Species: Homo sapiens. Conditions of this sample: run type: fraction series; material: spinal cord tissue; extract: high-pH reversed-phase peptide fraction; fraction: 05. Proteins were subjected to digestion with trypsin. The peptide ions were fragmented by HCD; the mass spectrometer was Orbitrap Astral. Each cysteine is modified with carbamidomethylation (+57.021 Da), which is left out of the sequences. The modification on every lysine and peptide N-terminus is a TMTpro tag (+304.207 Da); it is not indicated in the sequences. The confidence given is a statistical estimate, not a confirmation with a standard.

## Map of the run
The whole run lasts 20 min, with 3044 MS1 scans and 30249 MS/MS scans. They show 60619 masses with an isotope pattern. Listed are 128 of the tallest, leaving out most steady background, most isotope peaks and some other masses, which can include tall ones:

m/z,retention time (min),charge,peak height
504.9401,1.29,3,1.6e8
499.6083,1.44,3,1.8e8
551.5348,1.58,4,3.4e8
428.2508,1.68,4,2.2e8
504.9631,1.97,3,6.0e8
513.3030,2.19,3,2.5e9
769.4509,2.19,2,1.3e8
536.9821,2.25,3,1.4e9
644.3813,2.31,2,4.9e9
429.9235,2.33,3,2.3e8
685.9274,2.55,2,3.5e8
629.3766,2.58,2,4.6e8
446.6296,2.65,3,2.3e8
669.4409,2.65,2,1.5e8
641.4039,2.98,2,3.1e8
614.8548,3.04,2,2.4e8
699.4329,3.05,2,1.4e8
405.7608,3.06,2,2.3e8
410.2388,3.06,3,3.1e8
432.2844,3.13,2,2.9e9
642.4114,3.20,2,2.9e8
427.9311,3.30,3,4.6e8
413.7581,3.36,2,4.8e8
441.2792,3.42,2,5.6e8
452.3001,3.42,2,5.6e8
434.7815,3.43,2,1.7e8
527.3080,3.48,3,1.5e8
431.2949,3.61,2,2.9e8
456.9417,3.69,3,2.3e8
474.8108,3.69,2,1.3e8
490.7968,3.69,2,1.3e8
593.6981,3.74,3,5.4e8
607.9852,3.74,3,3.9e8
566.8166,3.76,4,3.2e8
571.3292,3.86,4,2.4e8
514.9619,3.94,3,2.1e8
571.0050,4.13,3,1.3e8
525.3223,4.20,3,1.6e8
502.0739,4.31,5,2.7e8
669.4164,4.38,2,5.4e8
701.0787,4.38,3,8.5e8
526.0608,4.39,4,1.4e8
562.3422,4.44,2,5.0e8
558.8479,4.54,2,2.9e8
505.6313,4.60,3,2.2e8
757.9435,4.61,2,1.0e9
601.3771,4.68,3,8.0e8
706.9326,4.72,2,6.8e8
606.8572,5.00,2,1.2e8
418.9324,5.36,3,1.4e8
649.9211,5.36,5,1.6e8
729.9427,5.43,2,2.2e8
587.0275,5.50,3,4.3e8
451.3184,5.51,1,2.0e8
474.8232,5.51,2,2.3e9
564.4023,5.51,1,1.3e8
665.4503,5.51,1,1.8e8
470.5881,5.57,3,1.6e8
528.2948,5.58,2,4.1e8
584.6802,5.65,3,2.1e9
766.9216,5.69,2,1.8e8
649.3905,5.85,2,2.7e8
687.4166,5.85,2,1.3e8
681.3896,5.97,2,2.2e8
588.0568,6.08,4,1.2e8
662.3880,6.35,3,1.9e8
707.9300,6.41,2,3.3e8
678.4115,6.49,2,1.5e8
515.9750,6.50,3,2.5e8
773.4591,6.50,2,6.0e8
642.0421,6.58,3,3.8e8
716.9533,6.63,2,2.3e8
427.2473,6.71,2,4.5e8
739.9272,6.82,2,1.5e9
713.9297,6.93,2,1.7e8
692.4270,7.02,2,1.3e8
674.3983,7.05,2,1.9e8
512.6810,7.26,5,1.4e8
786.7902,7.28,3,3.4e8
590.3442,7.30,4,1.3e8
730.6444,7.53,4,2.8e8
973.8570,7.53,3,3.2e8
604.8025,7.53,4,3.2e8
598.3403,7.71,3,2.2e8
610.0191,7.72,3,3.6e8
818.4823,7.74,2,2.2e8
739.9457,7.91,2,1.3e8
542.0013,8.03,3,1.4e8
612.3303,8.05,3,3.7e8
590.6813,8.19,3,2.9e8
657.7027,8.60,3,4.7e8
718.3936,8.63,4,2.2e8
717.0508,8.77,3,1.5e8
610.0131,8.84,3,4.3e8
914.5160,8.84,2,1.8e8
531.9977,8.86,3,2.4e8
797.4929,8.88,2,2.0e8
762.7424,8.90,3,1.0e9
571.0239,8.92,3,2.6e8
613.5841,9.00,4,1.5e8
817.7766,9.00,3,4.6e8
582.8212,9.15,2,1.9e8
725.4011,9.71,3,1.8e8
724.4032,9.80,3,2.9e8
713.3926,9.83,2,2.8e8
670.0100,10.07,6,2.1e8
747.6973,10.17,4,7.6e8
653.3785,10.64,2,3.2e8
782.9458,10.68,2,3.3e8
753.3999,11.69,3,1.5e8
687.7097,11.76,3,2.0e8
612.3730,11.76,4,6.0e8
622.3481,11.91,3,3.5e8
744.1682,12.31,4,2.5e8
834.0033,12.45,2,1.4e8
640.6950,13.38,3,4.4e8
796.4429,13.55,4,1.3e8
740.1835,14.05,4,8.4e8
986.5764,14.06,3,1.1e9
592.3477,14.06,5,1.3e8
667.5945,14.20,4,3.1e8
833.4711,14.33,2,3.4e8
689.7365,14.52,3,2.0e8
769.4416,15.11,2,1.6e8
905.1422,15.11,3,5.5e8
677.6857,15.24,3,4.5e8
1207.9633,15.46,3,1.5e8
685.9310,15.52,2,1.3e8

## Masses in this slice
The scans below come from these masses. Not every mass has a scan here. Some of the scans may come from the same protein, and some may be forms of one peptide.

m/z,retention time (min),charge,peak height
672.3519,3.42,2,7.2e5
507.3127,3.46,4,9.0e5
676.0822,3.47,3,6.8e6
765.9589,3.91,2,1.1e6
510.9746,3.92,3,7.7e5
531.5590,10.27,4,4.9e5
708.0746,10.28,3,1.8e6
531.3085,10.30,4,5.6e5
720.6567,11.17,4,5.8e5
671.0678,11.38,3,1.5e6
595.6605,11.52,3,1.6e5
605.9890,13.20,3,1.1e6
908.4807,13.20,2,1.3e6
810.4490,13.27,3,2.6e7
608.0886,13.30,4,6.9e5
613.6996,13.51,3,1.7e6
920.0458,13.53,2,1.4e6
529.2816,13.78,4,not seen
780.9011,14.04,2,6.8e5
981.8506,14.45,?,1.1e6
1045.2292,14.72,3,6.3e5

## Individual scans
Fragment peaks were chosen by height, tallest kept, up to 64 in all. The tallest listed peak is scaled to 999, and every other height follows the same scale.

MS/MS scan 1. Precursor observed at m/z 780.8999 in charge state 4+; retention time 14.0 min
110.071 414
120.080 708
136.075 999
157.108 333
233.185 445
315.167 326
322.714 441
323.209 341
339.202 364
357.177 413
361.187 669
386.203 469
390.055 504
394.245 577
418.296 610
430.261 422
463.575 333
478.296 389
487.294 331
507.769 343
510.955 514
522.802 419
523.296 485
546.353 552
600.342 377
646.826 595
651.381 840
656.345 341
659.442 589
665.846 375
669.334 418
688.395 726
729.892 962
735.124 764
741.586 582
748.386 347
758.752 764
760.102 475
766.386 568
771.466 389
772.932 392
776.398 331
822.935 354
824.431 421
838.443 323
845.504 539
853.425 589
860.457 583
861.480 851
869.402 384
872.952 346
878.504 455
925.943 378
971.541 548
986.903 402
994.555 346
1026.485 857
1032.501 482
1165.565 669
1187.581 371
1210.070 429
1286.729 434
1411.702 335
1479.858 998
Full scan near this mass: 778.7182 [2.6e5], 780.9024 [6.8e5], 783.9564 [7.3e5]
What it could be:
1. LLQEGQALEYVCPSGFYPYPVQTR via the M+1 peak (confidence 0.90)
Assignments:
* 600.342 = y5
* 860.457 = y7
* 1411.702 = y12
* 418.296 = b1
* 659.442 = b3
* 845.504 = b5
* 1286.729 = b9
* 157.108 = y1-H2O
* 771.466 = b4-NH3
* 776.398 = prec-NH3++++
* 120.080 = imm F
* 136.075 = imm Y

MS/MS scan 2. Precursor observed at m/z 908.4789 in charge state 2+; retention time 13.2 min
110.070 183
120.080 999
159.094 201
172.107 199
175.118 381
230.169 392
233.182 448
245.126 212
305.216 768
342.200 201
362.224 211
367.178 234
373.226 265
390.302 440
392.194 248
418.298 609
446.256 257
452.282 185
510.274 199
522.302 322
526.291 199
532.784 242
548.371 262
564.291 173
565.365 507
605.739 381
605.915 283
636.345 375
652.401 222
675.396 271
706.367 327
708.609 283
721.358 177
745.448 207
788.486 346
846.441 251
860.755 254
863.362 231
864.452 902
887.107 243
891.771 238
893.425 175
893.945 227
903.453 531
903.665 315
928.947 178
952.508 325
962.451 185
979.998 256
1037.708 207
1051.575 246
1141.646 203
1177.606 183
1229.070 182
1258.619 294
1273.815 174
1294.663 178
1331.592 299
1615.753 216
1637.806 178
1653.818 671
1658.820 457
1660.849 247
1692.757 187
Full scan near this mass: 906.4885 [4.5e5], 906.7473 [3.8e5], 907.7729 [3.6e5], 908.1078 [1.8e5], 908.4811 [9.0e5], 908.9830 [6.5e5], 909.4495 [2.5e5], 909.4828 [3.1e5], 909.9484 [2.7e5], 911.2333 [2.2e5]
What it could be:
1. LFSANDVENIFSR (confidence 0.99)
Assignments:
* 175.118 = y1
* 522.302 = y4
* 636.345 = y5
* 864.452 = y7
* 418.298 = b1
* 565.365 = b2
* 652.401 = b3
* 952.508 = b6
* 1051.575 = b7
* 1294.663 = b9
* 245.126 = y2-NH3
* 392.194 = y3-NH3
* 846.441 = y7-H2O
* 962.451 = y8-NH3
* 390.302 = a1
* 120.080 = imm F
* 305.216 = intact tag

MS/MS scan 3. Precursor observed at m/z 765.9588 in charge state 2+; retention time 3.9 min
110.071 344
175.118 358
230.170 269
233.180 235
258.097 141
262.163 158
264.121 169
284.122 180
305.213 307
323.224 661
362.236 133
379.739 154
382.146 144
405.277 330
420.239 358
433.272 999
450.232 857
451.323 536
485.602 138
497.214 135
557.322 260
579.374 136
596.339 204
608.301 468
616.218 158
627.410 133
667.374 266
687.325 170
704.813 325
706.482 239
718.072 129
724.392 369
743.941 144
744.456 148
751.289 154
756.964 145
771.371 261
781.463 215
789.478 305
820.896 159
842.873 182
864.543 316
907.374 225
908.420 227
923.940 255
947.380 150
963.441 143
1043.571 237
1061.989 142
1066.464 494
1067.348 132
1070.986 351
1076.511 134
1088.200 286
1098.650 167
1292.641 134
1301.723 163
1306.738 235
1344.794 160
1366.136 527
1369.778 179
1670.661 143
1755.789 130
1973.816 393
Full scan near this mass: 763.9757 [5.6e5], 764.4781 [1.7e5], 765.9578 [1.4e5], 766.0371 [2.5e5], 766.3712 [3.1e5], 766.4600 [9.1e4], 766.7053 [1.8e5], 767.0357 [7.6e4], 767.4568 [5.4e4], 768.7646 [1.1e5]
What it could be:
1. QYAGTAALK (confidence 0.99)
Assignments:
* 451.323 = y1
* 706.482 = y4
* 864.543 = y6
* 1098.650 = y8
* 433.272 = b1
* 596.339 = b2
* 667.374 = b3
* 724.392 = b4
* 405.277 = a1
* 756.964 = prec-H2O++
* 305.213 = intact tag

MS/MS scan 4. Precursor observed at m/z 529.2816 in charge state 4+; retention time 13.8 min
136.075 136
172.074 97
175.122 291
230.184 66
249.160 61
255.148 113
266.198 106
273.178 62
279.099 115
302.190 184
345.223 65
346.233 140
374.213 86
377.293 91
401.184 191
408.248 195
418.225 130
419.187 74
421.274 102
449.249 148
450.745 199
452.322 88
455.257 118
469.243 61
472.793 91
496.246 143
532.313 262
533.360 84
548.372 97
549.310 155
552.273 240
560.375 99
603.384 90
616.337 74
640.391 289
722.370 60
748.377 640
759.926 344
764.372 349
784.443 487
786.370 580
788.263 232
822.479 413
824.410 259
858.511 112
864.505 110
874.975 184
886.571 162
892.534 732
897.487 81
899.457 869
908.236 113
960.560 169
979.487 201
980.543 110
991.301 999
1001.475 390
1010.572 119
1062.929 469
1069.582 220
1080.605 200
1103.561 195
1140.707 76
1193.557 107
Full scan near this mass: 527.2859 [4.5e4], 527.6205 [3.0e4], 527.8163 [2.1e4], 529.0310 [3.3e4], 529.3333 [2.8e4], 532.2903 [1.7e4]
What it could be: unidentified

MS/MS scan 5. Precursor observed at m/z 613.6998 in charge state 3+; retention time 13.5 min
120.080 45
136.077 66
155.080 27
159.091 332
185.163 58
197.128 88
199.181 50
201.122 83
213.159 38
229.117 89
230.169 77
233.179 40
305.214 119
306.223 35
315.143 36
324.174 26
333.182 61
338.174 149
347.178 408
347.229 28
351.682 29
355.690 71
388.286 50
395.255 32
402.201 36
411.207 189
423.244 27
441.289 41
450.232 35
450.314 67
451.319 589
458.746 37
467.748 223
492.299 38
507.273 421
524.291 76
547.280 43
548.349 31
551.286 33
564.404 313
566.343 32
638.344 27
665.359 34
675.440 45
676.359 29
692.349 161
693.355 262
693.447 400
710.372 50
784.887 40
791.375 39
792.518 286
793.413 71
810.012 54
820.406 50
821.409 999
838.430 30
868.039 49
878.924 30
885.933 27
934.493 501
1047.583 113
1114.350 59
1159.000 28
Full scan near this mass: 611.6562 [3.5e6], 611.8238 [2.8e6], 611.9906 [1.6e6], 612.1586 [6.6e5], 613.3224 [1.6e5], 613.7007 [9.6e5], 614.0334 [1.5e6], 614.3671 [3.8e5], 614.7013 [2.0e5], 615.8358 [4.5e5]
What it could be:
1. SDWQLIVELK (confidence 0.99)
Assignments:
* 451.319 = y1
* 564.404 = y2
* 693.447 = y3
* 347.229 = y3++
* 792.518 = y4
* 507.273 = b2
* 693.355 = b3
* 821.409 = b4
* 934.493 = b5
* 1047.583 = b6
* 675.440 = y3-H2O
* 665.359 = a3
* 793.413 = a4
* 185.163 = int. IV-CO
* 201.122 = int. VE-CO
* 213.159 = int. IV
* 229.117 = int. VE
* 315.143 = int. WQ
* 159.091 = imm W
* 305.214 = intact tag

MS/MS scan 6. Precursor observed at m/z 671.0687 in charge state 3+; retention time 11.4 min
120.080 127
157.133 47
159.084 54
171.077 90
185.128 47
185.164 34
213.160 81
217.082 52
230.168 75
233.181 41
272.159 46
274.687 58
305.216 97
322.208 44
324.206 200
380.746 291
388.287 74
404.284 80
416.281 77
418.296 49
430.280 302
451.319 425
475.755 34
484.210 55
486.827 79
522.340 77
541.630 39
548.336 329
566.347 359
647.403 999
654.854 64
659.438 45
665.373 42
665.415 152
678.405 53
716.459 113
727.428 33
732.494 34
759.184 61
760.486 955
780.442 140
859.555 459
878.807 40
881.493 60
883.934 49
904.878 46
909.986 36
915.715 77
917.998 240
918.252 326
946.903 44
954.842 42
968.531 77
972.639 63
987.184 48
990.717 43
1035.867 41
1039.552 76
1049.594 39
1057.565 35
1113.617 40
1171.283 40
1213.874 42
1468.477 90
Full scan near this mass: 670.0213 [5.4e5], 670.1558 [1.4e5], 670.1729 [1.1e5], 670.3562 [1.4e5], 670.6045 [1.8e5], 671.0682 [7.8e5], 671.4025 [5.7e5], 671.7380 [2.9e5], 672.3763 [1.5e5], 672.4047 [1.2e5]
What it could be:
1. ATAVLVIASTDVDK (confidence 0.99)
Assignments:
* 451.319 = y1
* 566.347 = y2
* 665.415 = y3
* 780.442 = y4
* 881.493 = y5
* 1039.552 = y7
* 548.336 = b3
* 647.403 = b4
* 760.486 = b5
* 859.555 = b6
* 972.639 = b7
* 324.206 = y3-H2O++
* 475.755 = y6-H2O++
* 732.494 = a5
* 157.133 = int. IA-CO
* 185.128 = int. IA
* 185.164 = int. VL-CO
* 213.160 = int. VL
* 217.082 = int. TD
* 272.159 = int. TAV
* 305.216 = intact tag

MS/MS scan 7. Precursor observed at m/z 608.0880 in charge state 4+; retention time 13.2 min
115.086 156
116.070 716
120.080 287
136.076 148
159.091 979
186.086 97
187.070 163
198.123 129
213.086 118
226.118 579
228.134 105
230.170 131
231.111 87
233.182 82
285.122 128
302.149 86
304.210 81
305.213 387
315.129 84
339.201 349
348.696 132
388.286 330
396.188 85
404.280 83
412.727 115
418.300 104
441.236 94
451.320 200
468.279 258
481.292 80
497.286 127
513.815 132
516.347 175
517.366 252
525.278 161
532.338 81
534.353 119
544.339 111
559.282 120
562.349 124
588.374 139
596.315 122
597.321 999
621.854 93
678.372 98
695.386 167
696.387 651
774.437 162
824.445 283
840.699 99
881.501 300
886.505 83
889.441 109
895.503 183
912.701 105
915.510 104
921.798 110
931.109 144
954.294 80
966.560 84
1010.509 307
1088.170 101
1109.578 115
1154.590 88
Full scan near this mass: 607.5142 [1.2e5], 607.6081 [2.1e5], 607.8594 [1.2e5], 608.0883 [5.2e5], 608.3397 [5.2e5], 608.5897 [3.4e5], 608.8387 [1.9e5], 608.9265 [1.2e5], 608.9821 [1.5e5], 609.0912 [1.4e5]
What it could be:
1. YEVQGEVFTKPQLWP (confidence 0.99)
Assignments:
* 116.070 = y1
* 302.149 = y2
* 468.279 = b1
* 597.321 = b2
* 696.387 = b3
* 824.445 = b4
* 1010.509 = b6
* 1109.578 = b7
* 895.503 = b10++
* 525.278 = y4-H2O
* 678.372 = b3-H2O
* 186.086 = int. QG
* 187.070 = int. GE
* 198.123 = int. PQ-CO
* 226.118 = int. PQ
* 228.134 = int. VQ
* 315.129 = int. QGE
* 339.201 = int. PQL
* 516.347 = int. TK-H2O
* 534.353 = int. TK
* 120.080 = imm F
* 136.076 = imm Y
* 159.091 = imm W
* 305.213 = intact tag

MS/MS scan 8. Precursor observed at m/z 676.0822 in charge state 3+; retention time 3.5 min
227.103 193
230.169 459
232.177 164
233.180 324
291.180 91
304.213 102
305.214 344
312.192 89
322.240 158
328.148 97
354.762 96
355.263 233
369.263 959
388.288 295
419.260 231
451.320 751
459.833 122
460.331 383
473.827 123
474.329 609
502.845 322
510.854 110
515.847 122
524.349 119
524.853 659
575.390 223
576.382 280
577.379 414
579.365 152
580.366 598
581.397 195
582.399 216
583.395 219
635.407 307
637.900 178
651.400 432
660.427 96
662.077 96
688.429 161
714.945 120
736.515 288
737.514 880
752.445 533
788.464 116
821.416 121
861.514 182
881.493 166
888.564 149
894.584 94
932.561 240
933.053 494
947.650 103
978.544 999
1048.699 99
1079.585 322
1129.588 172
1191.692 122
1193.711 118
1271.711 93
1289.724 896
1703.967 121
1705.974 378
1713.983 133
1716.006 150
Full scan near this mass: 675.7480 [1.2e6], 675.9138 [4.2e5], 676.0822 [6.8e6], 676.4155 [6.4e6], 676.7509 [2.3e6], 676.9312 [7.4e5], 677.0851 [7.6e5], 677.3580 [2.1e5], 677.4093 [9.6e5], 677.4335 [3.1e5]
What it could be:
1. KPITPETAEK (confidence 0.99)
Assignments:
* 451.320 = y1
* 580.366 = y2
* 651.400 = y3
* 752.445 = y4
* 881.493 = y5
* 978.544 = y6
* 1079.585 = y7
* 1289.724 = y9
* 737.514 = b1
* 369.263 = b1++
* 947.650 = b3
* 474.329 = b3++
* 1048.699 = b4
* 524.853 = b4++
* 637.900 = b6++
* 688.429 = b7++
* 788.464 = b9++
* 1271.711 = y9-H2O
* 515.847 = b4-H2O++
* 714.945 = b8-H2O++
* 227.103 = int. PE
* 312.192 = int. PIT
* 328.148 = int. TPE
* 305.214 = intact tag

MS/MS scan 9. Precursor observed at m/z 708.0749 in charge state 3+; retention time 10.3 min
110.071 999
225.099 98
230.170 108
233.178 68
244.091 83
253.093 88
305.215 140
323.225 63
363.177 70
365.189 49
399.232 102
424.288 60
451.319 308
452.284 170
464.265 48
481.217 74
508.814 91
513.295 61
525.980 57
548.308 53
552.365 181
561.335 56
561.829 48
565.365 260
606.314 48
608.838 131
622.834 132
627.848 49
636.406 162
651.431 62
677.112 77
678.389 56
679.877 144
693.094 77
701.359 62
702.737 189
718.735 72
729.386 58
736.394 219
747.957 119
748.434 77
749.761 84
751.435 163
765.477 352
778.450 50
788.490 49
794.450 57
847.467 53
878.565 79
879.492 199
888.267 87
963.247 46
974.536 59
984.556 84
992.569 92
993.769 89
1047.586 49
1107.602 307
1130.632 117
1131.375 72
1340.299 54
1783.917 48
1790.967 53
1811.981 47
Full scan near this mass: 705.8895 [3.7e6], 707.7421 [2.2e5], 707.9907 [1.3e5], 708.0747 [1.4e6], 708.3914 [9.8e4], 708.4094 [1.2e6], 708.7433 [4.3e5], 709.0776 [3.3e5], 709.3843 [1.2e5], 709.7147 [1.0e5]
What it could be:
1. FIADQLDHLNVTK (confidence 0.99)
Assignments:
* 451.319 = y1
* 552.365 = y2
* 651.431 = y3
* 765.477 = y4
* 878.565 = y5
* 1130.632 = y7
* 452.284 = b1
* 565.365 = b2
* 636.406 = b3
* 751.435 = b4
* 879.492 = b5
* 992.569 = b6
* 1107.602 = b7
* 622.834 = b8++
* 736.394 = b10++
* 424.288 = a1
* 225.099 = int. DH-CO
* 244.091 = int. DQ
* 253.093 = int. DH
* 110.071 = imm H
* 305.215 = intact tag

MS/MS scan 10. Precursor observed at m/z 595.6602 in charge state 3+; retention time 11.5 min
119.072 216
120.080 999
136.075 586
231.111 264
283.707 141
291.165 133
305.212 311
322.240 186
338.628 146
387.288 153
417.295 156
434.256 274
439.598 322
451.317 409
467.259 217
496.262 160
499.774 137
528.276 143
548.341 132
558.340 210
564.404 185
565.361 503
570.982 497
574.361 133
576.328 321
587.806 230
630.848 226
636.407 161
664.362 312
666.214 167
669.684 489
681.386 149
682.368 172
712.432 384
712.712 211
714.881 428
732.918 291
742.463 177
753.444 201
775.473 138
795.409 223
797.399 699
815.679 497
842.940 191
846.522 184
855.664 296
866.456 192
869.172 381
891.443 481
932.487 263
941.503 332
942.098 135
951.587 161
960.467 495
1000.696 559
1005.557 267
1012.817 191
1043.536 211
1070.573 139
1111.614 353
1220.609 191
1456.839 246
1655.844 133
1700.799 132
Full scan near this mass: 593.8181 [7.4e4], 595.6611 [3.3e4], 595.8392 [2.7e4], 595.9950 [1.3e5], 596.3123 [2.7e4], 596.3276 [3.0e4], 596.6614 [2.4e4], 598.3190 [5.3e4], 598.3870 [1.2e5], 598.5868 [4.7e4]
What it could be:
1. EFTDYLFNK (confidence 0.99)
Assignments:
* 451.317 = y1
* 565.361 = y2
* 712.432 = y3
* 434.256 = b1
* 682.368 = b3
* 797.399 = b4
* 960.467 = b5
* 1220.609 = b7
* 548.341 = y2-NH3
* 664.362 = b3-H2O
* 120.080 = imm F
* 136.075 = imm Y
* 305.212 = intact tag

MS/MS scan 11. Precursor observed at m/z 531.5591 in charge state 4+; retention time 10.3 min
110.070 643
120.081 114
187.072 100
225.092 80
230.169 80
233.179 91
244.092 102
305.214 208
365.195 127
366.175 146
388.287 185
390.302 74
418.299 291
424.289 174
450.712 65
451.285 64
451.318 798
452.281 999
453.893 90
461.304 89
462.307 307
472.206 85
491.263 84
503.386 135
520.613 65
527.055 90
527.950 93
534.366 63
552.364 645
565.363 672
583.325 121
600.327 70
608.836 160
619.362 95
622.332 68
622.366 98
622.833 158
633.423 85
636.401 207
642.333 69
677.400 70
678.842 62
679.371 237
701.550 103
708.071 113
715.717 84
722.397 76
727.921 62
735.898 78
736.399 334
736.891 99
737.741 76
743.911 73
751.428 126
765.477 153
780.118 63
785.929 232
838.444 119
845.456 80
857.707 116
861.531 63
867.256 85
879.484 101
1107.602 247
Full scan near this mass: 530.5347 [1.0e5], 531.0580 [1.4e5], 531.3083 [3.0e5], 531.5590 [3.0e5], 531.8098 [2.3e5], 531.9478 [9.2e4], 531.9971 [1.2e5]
What it could be:
1. FIADQLDHLNVTK via the M+1 peak (confidence 0.99)
Assignments:
* 451.318 = y1
* 552.364 = y2
* 765.477 = y4
* 622.366 = y8++
* 743.911 = y10++
* 452.281 = b1
* 565.363 = b2
* 636.401 = b3
* 751.428 = b4
* 879.484 = b5
* 1107.602 = b7
* 622.833 = b8++
* 679.371 = b9++
* 736.399 = b10++
* 785.929 = b11++
* 633.423 = y3-H2O
* 861.531 = y5-NH3
* 677.400 = y9-H2O++
* 424.289 = a1
* 527.055 = prec-NH3++++
* 708.071 = prec+++
* 187.072 = int. AD
* 244.092 = int. DQ
* 365.195 = int. HLN
* 366.175 = int. LDH
* 472.206 = int. DQLD
* 110.070 = imm H
* 120.081 = imm F
* 305.214 = intact tag

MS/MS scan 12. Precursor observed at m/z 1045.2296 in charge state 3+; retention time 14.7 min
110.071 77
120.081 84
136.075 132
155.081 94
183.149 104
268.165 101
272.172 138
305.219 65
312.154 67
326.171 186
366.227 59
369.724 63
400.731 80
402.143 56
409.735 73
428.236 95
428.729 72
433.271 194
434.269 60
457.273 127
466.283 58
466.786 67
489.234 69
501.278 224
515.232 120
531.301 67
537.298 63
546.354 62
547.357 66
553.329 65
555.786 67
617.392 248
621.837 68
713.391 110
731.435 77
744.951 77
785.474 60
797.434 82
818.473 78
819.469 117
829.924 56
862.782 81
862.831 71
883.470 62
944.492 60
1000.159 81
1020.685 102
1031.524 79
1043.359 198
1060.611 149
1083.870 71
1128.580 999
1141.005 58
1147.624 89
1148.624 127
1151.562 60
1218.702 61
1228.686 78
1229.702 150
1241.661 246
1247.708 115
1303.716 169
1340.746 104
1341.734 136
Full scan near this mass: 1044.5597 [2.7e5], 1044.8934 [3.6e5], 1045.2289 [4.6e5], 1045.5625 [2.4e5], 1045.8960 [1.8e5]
What it could be:
1. QLANSLESVGPIDYVLPSCGIIASAPR via the M+2 peak (confidence 0.99)
Assignments:
* 272.172 = y2
* 501.278 = y5
* 944.492 = y9
* 1031.524 = y10
* 1128.580 = y11
* 1241.661 = y12
* 1340.746 = y13
* 862.782 = y25+++
* 433.271 = b1
* 546.354 = b2
* 617.392 = b3
* 731.435 = b4
* 818.473 = b5
* 1147.624 = b8
* 1303.716 = b10
* 555.786 = y11-H2O++
* 1228.686 = b9-H2O
* 155.081 = int. GP
* 268.165 = int. GPI
* 326.171 = int. PID
* 402.143 = int. PSCG
* 489.234 = int. PIDY
* 136.075 = imm Y
* 547.357 = b2 M+1
* 819.469 = b5 M+1
* 1148.624 = b8 M+1

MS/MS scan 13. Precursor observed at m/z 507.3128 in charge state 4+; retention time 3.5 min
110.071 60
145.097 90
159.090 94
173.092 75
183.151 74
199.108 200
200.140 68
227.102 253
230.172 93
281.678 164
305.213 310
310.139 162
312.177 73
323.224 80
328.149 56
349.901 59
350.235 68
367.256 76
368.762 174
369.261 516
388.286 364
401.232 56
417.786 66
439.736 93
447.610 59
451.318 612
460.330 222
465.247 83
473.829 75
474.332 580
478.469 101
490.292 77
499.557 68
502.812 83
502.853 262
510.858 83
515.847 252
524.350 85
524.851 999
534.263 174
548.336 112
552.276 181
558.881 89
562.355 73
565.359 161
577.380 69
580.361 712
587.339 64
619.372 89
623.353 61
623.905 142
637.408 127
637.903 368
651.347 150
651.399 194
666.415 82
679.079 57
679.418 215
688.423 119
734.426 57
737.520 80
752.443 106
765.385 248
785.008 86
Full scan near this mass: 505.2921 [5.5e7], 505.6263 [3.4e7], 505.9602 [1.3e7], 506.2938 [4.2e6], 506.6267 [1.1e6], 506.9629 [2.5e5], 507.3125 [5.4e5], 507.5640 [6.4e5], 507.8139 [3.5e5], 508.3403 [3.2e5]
Same neutral mass as scan 8, in a different charge state and at about the same time. Shared peaks include scan 8's b3++, b4++, b6++, b7++, y1, y2, y3 and y4.
What it could be:
1. KPITPETAEK (confidence 0.99)
Assignments:
* 451.318 = y1
* 580.361 = y2
* 651.399 = y3
* 752.443 = y4
* 737.520 = b1
* 369.261 = b1++
* 417.786 = b2++
* 474.332 = b3++
* 524.851 = b4++
* 637.903 = b6++
* 688.423 = b7++
* 562.355 = y2-H2O
* 281.678 = y2-H2O++
* 734.426 = y4-H2O
* 515.847 = b4-H2O++
* 679.418 = b7-H2O++
* 502.812 = prec-H2O++++
* 145.097 = int. TA-CO
* 173.092 = int. TA
* 199.108 = int. TP
* 227.102 = int. PE
* 310.139 = int. TPE-H2O
* 328.149 = int. TPE
* 305.213 = intact tag

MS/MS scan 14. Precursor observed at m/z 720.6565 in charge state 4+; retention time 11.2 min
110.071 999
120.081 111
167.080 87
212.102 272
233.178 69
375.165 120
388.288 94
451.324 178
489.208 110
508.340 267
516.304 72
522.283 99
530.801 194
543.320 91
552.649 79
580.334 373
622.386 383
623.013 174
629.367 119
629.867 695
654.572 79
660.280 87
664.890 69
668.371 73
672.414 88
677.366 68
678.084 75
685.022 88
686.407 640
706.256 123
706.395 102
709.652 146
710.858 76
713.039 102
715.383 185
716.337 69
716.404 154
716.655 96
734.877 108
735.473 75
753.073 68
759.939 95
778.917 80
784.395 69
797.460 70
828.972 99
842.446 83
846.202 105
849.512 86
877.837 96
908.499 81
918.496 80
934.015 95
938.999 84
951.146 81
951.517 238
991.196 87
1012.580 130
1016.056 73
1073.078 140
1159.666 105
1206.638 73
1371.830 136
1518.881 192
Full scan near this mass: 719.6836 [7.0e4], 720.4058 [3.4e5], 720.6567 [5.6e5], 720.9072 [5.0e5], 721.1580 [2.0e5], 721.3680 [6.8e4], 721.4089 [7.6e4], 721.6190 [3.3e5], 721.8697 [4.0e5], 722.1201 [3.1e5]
What it could be:
1. RDLEIEVVLFHPNYNINGK via the M+1 peak (confidence 0.99)
Assignments:
* 451.324 = y1
* 508.340 = y2
* 622.386 = y3
* 735.473 = y4
* 849.512 = y5
* 1012.580 = y6
* 530.801 = b6++
* 1159.666 = b7
* 580.334 = b7++
* 629.867 = b8++
* 1371.830 = b9
* 686.407 = b9++
* 1518.881 = b10
* 759.939 = b10++
* 552.649 = b11+++
* 934.015 = b13++
* 623.013 = b13+++
* 677.366 = b14+++
* 715.383 = b15+++
* 753.073 = b16+++
* 1206.638 = y8-NH3
* 522.283 = b6-NH3++
* 212.102 = int. PN
* 375.165 = int. PNY
* 489.208 = int. PNYN
* 716.337 = int. PNYNIN
* 110.071 = imm H
* 120.081 = imm F

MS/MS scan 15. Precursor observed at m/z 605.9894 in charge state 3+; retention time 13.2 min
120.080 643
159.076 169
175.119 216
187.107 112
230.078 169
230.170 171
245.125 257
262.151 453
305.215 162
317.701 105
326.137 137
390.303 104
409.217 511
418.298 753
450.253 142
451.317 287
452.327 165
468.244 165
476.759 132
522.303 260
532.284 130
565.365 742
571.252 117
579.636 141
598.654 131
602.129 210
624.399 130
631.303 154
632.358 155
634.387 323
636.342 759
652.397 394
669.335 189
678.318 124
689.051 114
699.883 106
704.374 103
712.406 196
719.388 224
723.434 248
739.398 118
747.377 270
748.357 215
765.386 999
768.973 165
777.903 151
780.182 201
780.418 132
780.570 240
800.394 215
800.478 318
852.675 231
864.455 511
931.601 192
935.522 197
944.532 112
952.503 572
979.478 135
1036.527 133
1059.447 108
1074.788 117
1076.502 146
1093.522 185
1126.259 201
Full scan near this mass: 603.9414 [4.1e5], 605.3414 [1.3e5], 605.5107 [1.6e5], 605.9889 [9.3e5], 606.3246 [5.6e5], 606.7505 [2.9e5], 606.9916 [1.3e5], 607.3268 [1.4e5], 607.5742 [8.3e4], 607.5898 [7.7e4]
The same neutral mass as scan 2, in a different charge state and at about the same time. The peaks in common include scan 2's b1, b2, b3, b6, y1, y4, y5 and y7.
What it could be:
1. LFSANDVENIFSR (confidence 0.99)
Assignments:
* 175.119 = y1
* 262.151 = y2
* 409.217 = y3
* 522.303 = y4
* 636.342 = y5
* 765.386 = y6
* 864.455 = y7
* 979.478 = y8
* 1093.522 = y9
* 418.298 = b1
* 565.365 = b2
* 652.397 = b3
* 723.434 = b4
* 952.503 = b6
* 245.125 = y2-NH3
* 747.377 = y6-H2O
* 748.357 = y6-NH3
* 1076.502 = y9-NH3
* 634.387 = b3-H2O
* 390.303 = a1
* 624.399 = a3
* 159.076 = int. SA
* 230.078 = int. ND
* 120.080 = imm F
* 305.215 = intact tag

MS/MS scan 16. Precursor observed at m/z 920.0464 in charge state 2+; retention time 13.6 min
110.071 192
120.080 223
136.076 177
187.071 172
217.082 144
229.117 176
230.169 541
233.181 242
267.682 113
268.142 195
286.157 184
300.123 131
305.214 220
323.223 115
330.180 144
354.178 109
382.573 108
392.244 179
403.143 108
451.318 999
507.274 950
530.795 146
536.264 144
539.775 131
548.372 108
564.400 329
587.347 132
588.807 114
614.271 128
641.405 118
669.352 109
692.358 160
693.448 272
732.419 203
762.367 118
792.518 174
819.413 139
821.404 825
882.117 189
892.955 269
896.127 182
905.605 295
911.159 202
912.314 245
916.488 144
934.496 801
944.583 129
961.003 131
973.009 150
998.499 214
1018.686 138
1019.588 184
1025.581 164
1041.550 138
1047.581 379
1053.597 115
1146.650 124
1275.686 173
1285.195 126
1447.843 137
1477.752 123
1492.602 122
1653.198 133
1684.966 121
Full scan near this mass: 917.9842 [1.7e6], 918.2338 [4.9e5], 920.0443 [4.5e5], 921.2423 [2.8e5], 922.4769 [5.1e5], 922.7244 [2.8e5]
Same neutral mass as scan 5, at another charge and at about the same time. Recurring here: scan 5's b2, b4, b5, b6, y1, y2, y3 and y4.
What it could be:
1. SDWQLIVELK (confidence 0.99)
Assignments:
* 451.318 = y1
* 564.400 = y2
* 693.448 = y3
* 792.518 = y4
* 905.605 = y5
* 1018.686 = y6
* 1447.843 = y9
* 392.244 = b1
* 507.274 = b2
* 821.404 = b4
* 934.496 = b5
* 1047.581 = b6
* 1146.650 = b7
* 1275.686 = b8
* 916.488 = b5-H2O
* 1019.588 = a6
* 229.117 = int. VE
* 305.214 = intact tag

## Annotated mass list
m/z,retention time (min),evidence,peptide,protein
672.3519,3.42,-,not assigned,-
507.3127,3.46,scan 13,KPITPETAEK,CDC42
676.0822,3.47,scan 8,KPITPETAEK,CDC42
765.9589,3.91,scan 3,QYAGTAALK,INPP5F
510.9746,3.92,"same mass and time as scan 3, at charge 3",QYAGTAALK,INPP5F
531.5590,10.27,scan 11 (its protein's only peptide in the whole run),FIADQLDHLNVTK via the M+1 peak,MRPL57 (rests on one peptide)
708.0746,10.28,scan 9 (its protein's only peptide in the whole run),FIADQLDHLNVTK,MRPL57 (rests on one peptide)
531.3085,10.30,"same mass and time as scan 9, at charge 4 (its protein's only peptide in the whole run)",FIADQLDHLNVTK,MRPL57 (rests on one peptide)
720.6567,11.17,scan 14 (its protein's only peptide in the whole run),RDLEIEVVLFHPNYNINGK via the M+1 peak,CFB (rests on one peptide)
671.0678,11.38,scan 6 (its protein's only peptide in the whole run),ATAVLVIASTDVDK,EIF2A (rests on one peptide)
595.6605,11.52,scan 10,EFTDYLFNK,SOS1 (or a close relative)
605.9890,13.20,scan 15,LFSANDVENIFSR,SOS1
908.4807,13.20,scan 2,LFSANDVENIFSR,SOS1
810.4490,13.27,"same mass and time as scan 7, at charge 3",YEVQGEVFTKPQLWP,CRP
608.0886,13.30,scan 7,YEVQGEVFTKPQLWP,CRP
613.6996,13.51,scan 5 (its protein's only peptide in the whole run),SDWQLIVELK,EIF5B (rests on one peptide)
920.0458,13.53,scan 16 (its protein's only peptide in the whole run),SDWQLIVELK,EIF5B (rests on one peptide)
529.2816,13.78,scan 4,not assigned,-
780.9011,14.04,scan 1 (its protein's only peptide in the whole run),LLQEGQALEYVCPSGFYPYPVQTR via the M+1 peak,CFB (rests on one peptide)
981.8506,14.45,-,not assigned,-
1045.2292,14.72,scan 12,QLANSLESVGPIDYVLPSCGIIASAPR via the M+2 peak,INPP5F

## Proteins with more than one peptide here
- Scans 1 and 14: 2 peptides of Complement factor B (CFB, P00751). These scans cover residues 51-74 and 546-564 of its 764 residues.
- Scans 2, 10 and 15: 2 peptides of Son of sevenless homolog 1 (SOS1, Q07889). These scans cover residues 236-248 and 1004-1012 of its 1333 residues. 1 of the peptides could also come from a close relative.
- Scans 3 and 12: 2 peptides of Phosphatidylinositide phosphatase SAC2 (INPP5F, Q9Y2H2). These scans cover residues 515-523 and 874-900 of its 1132 residues.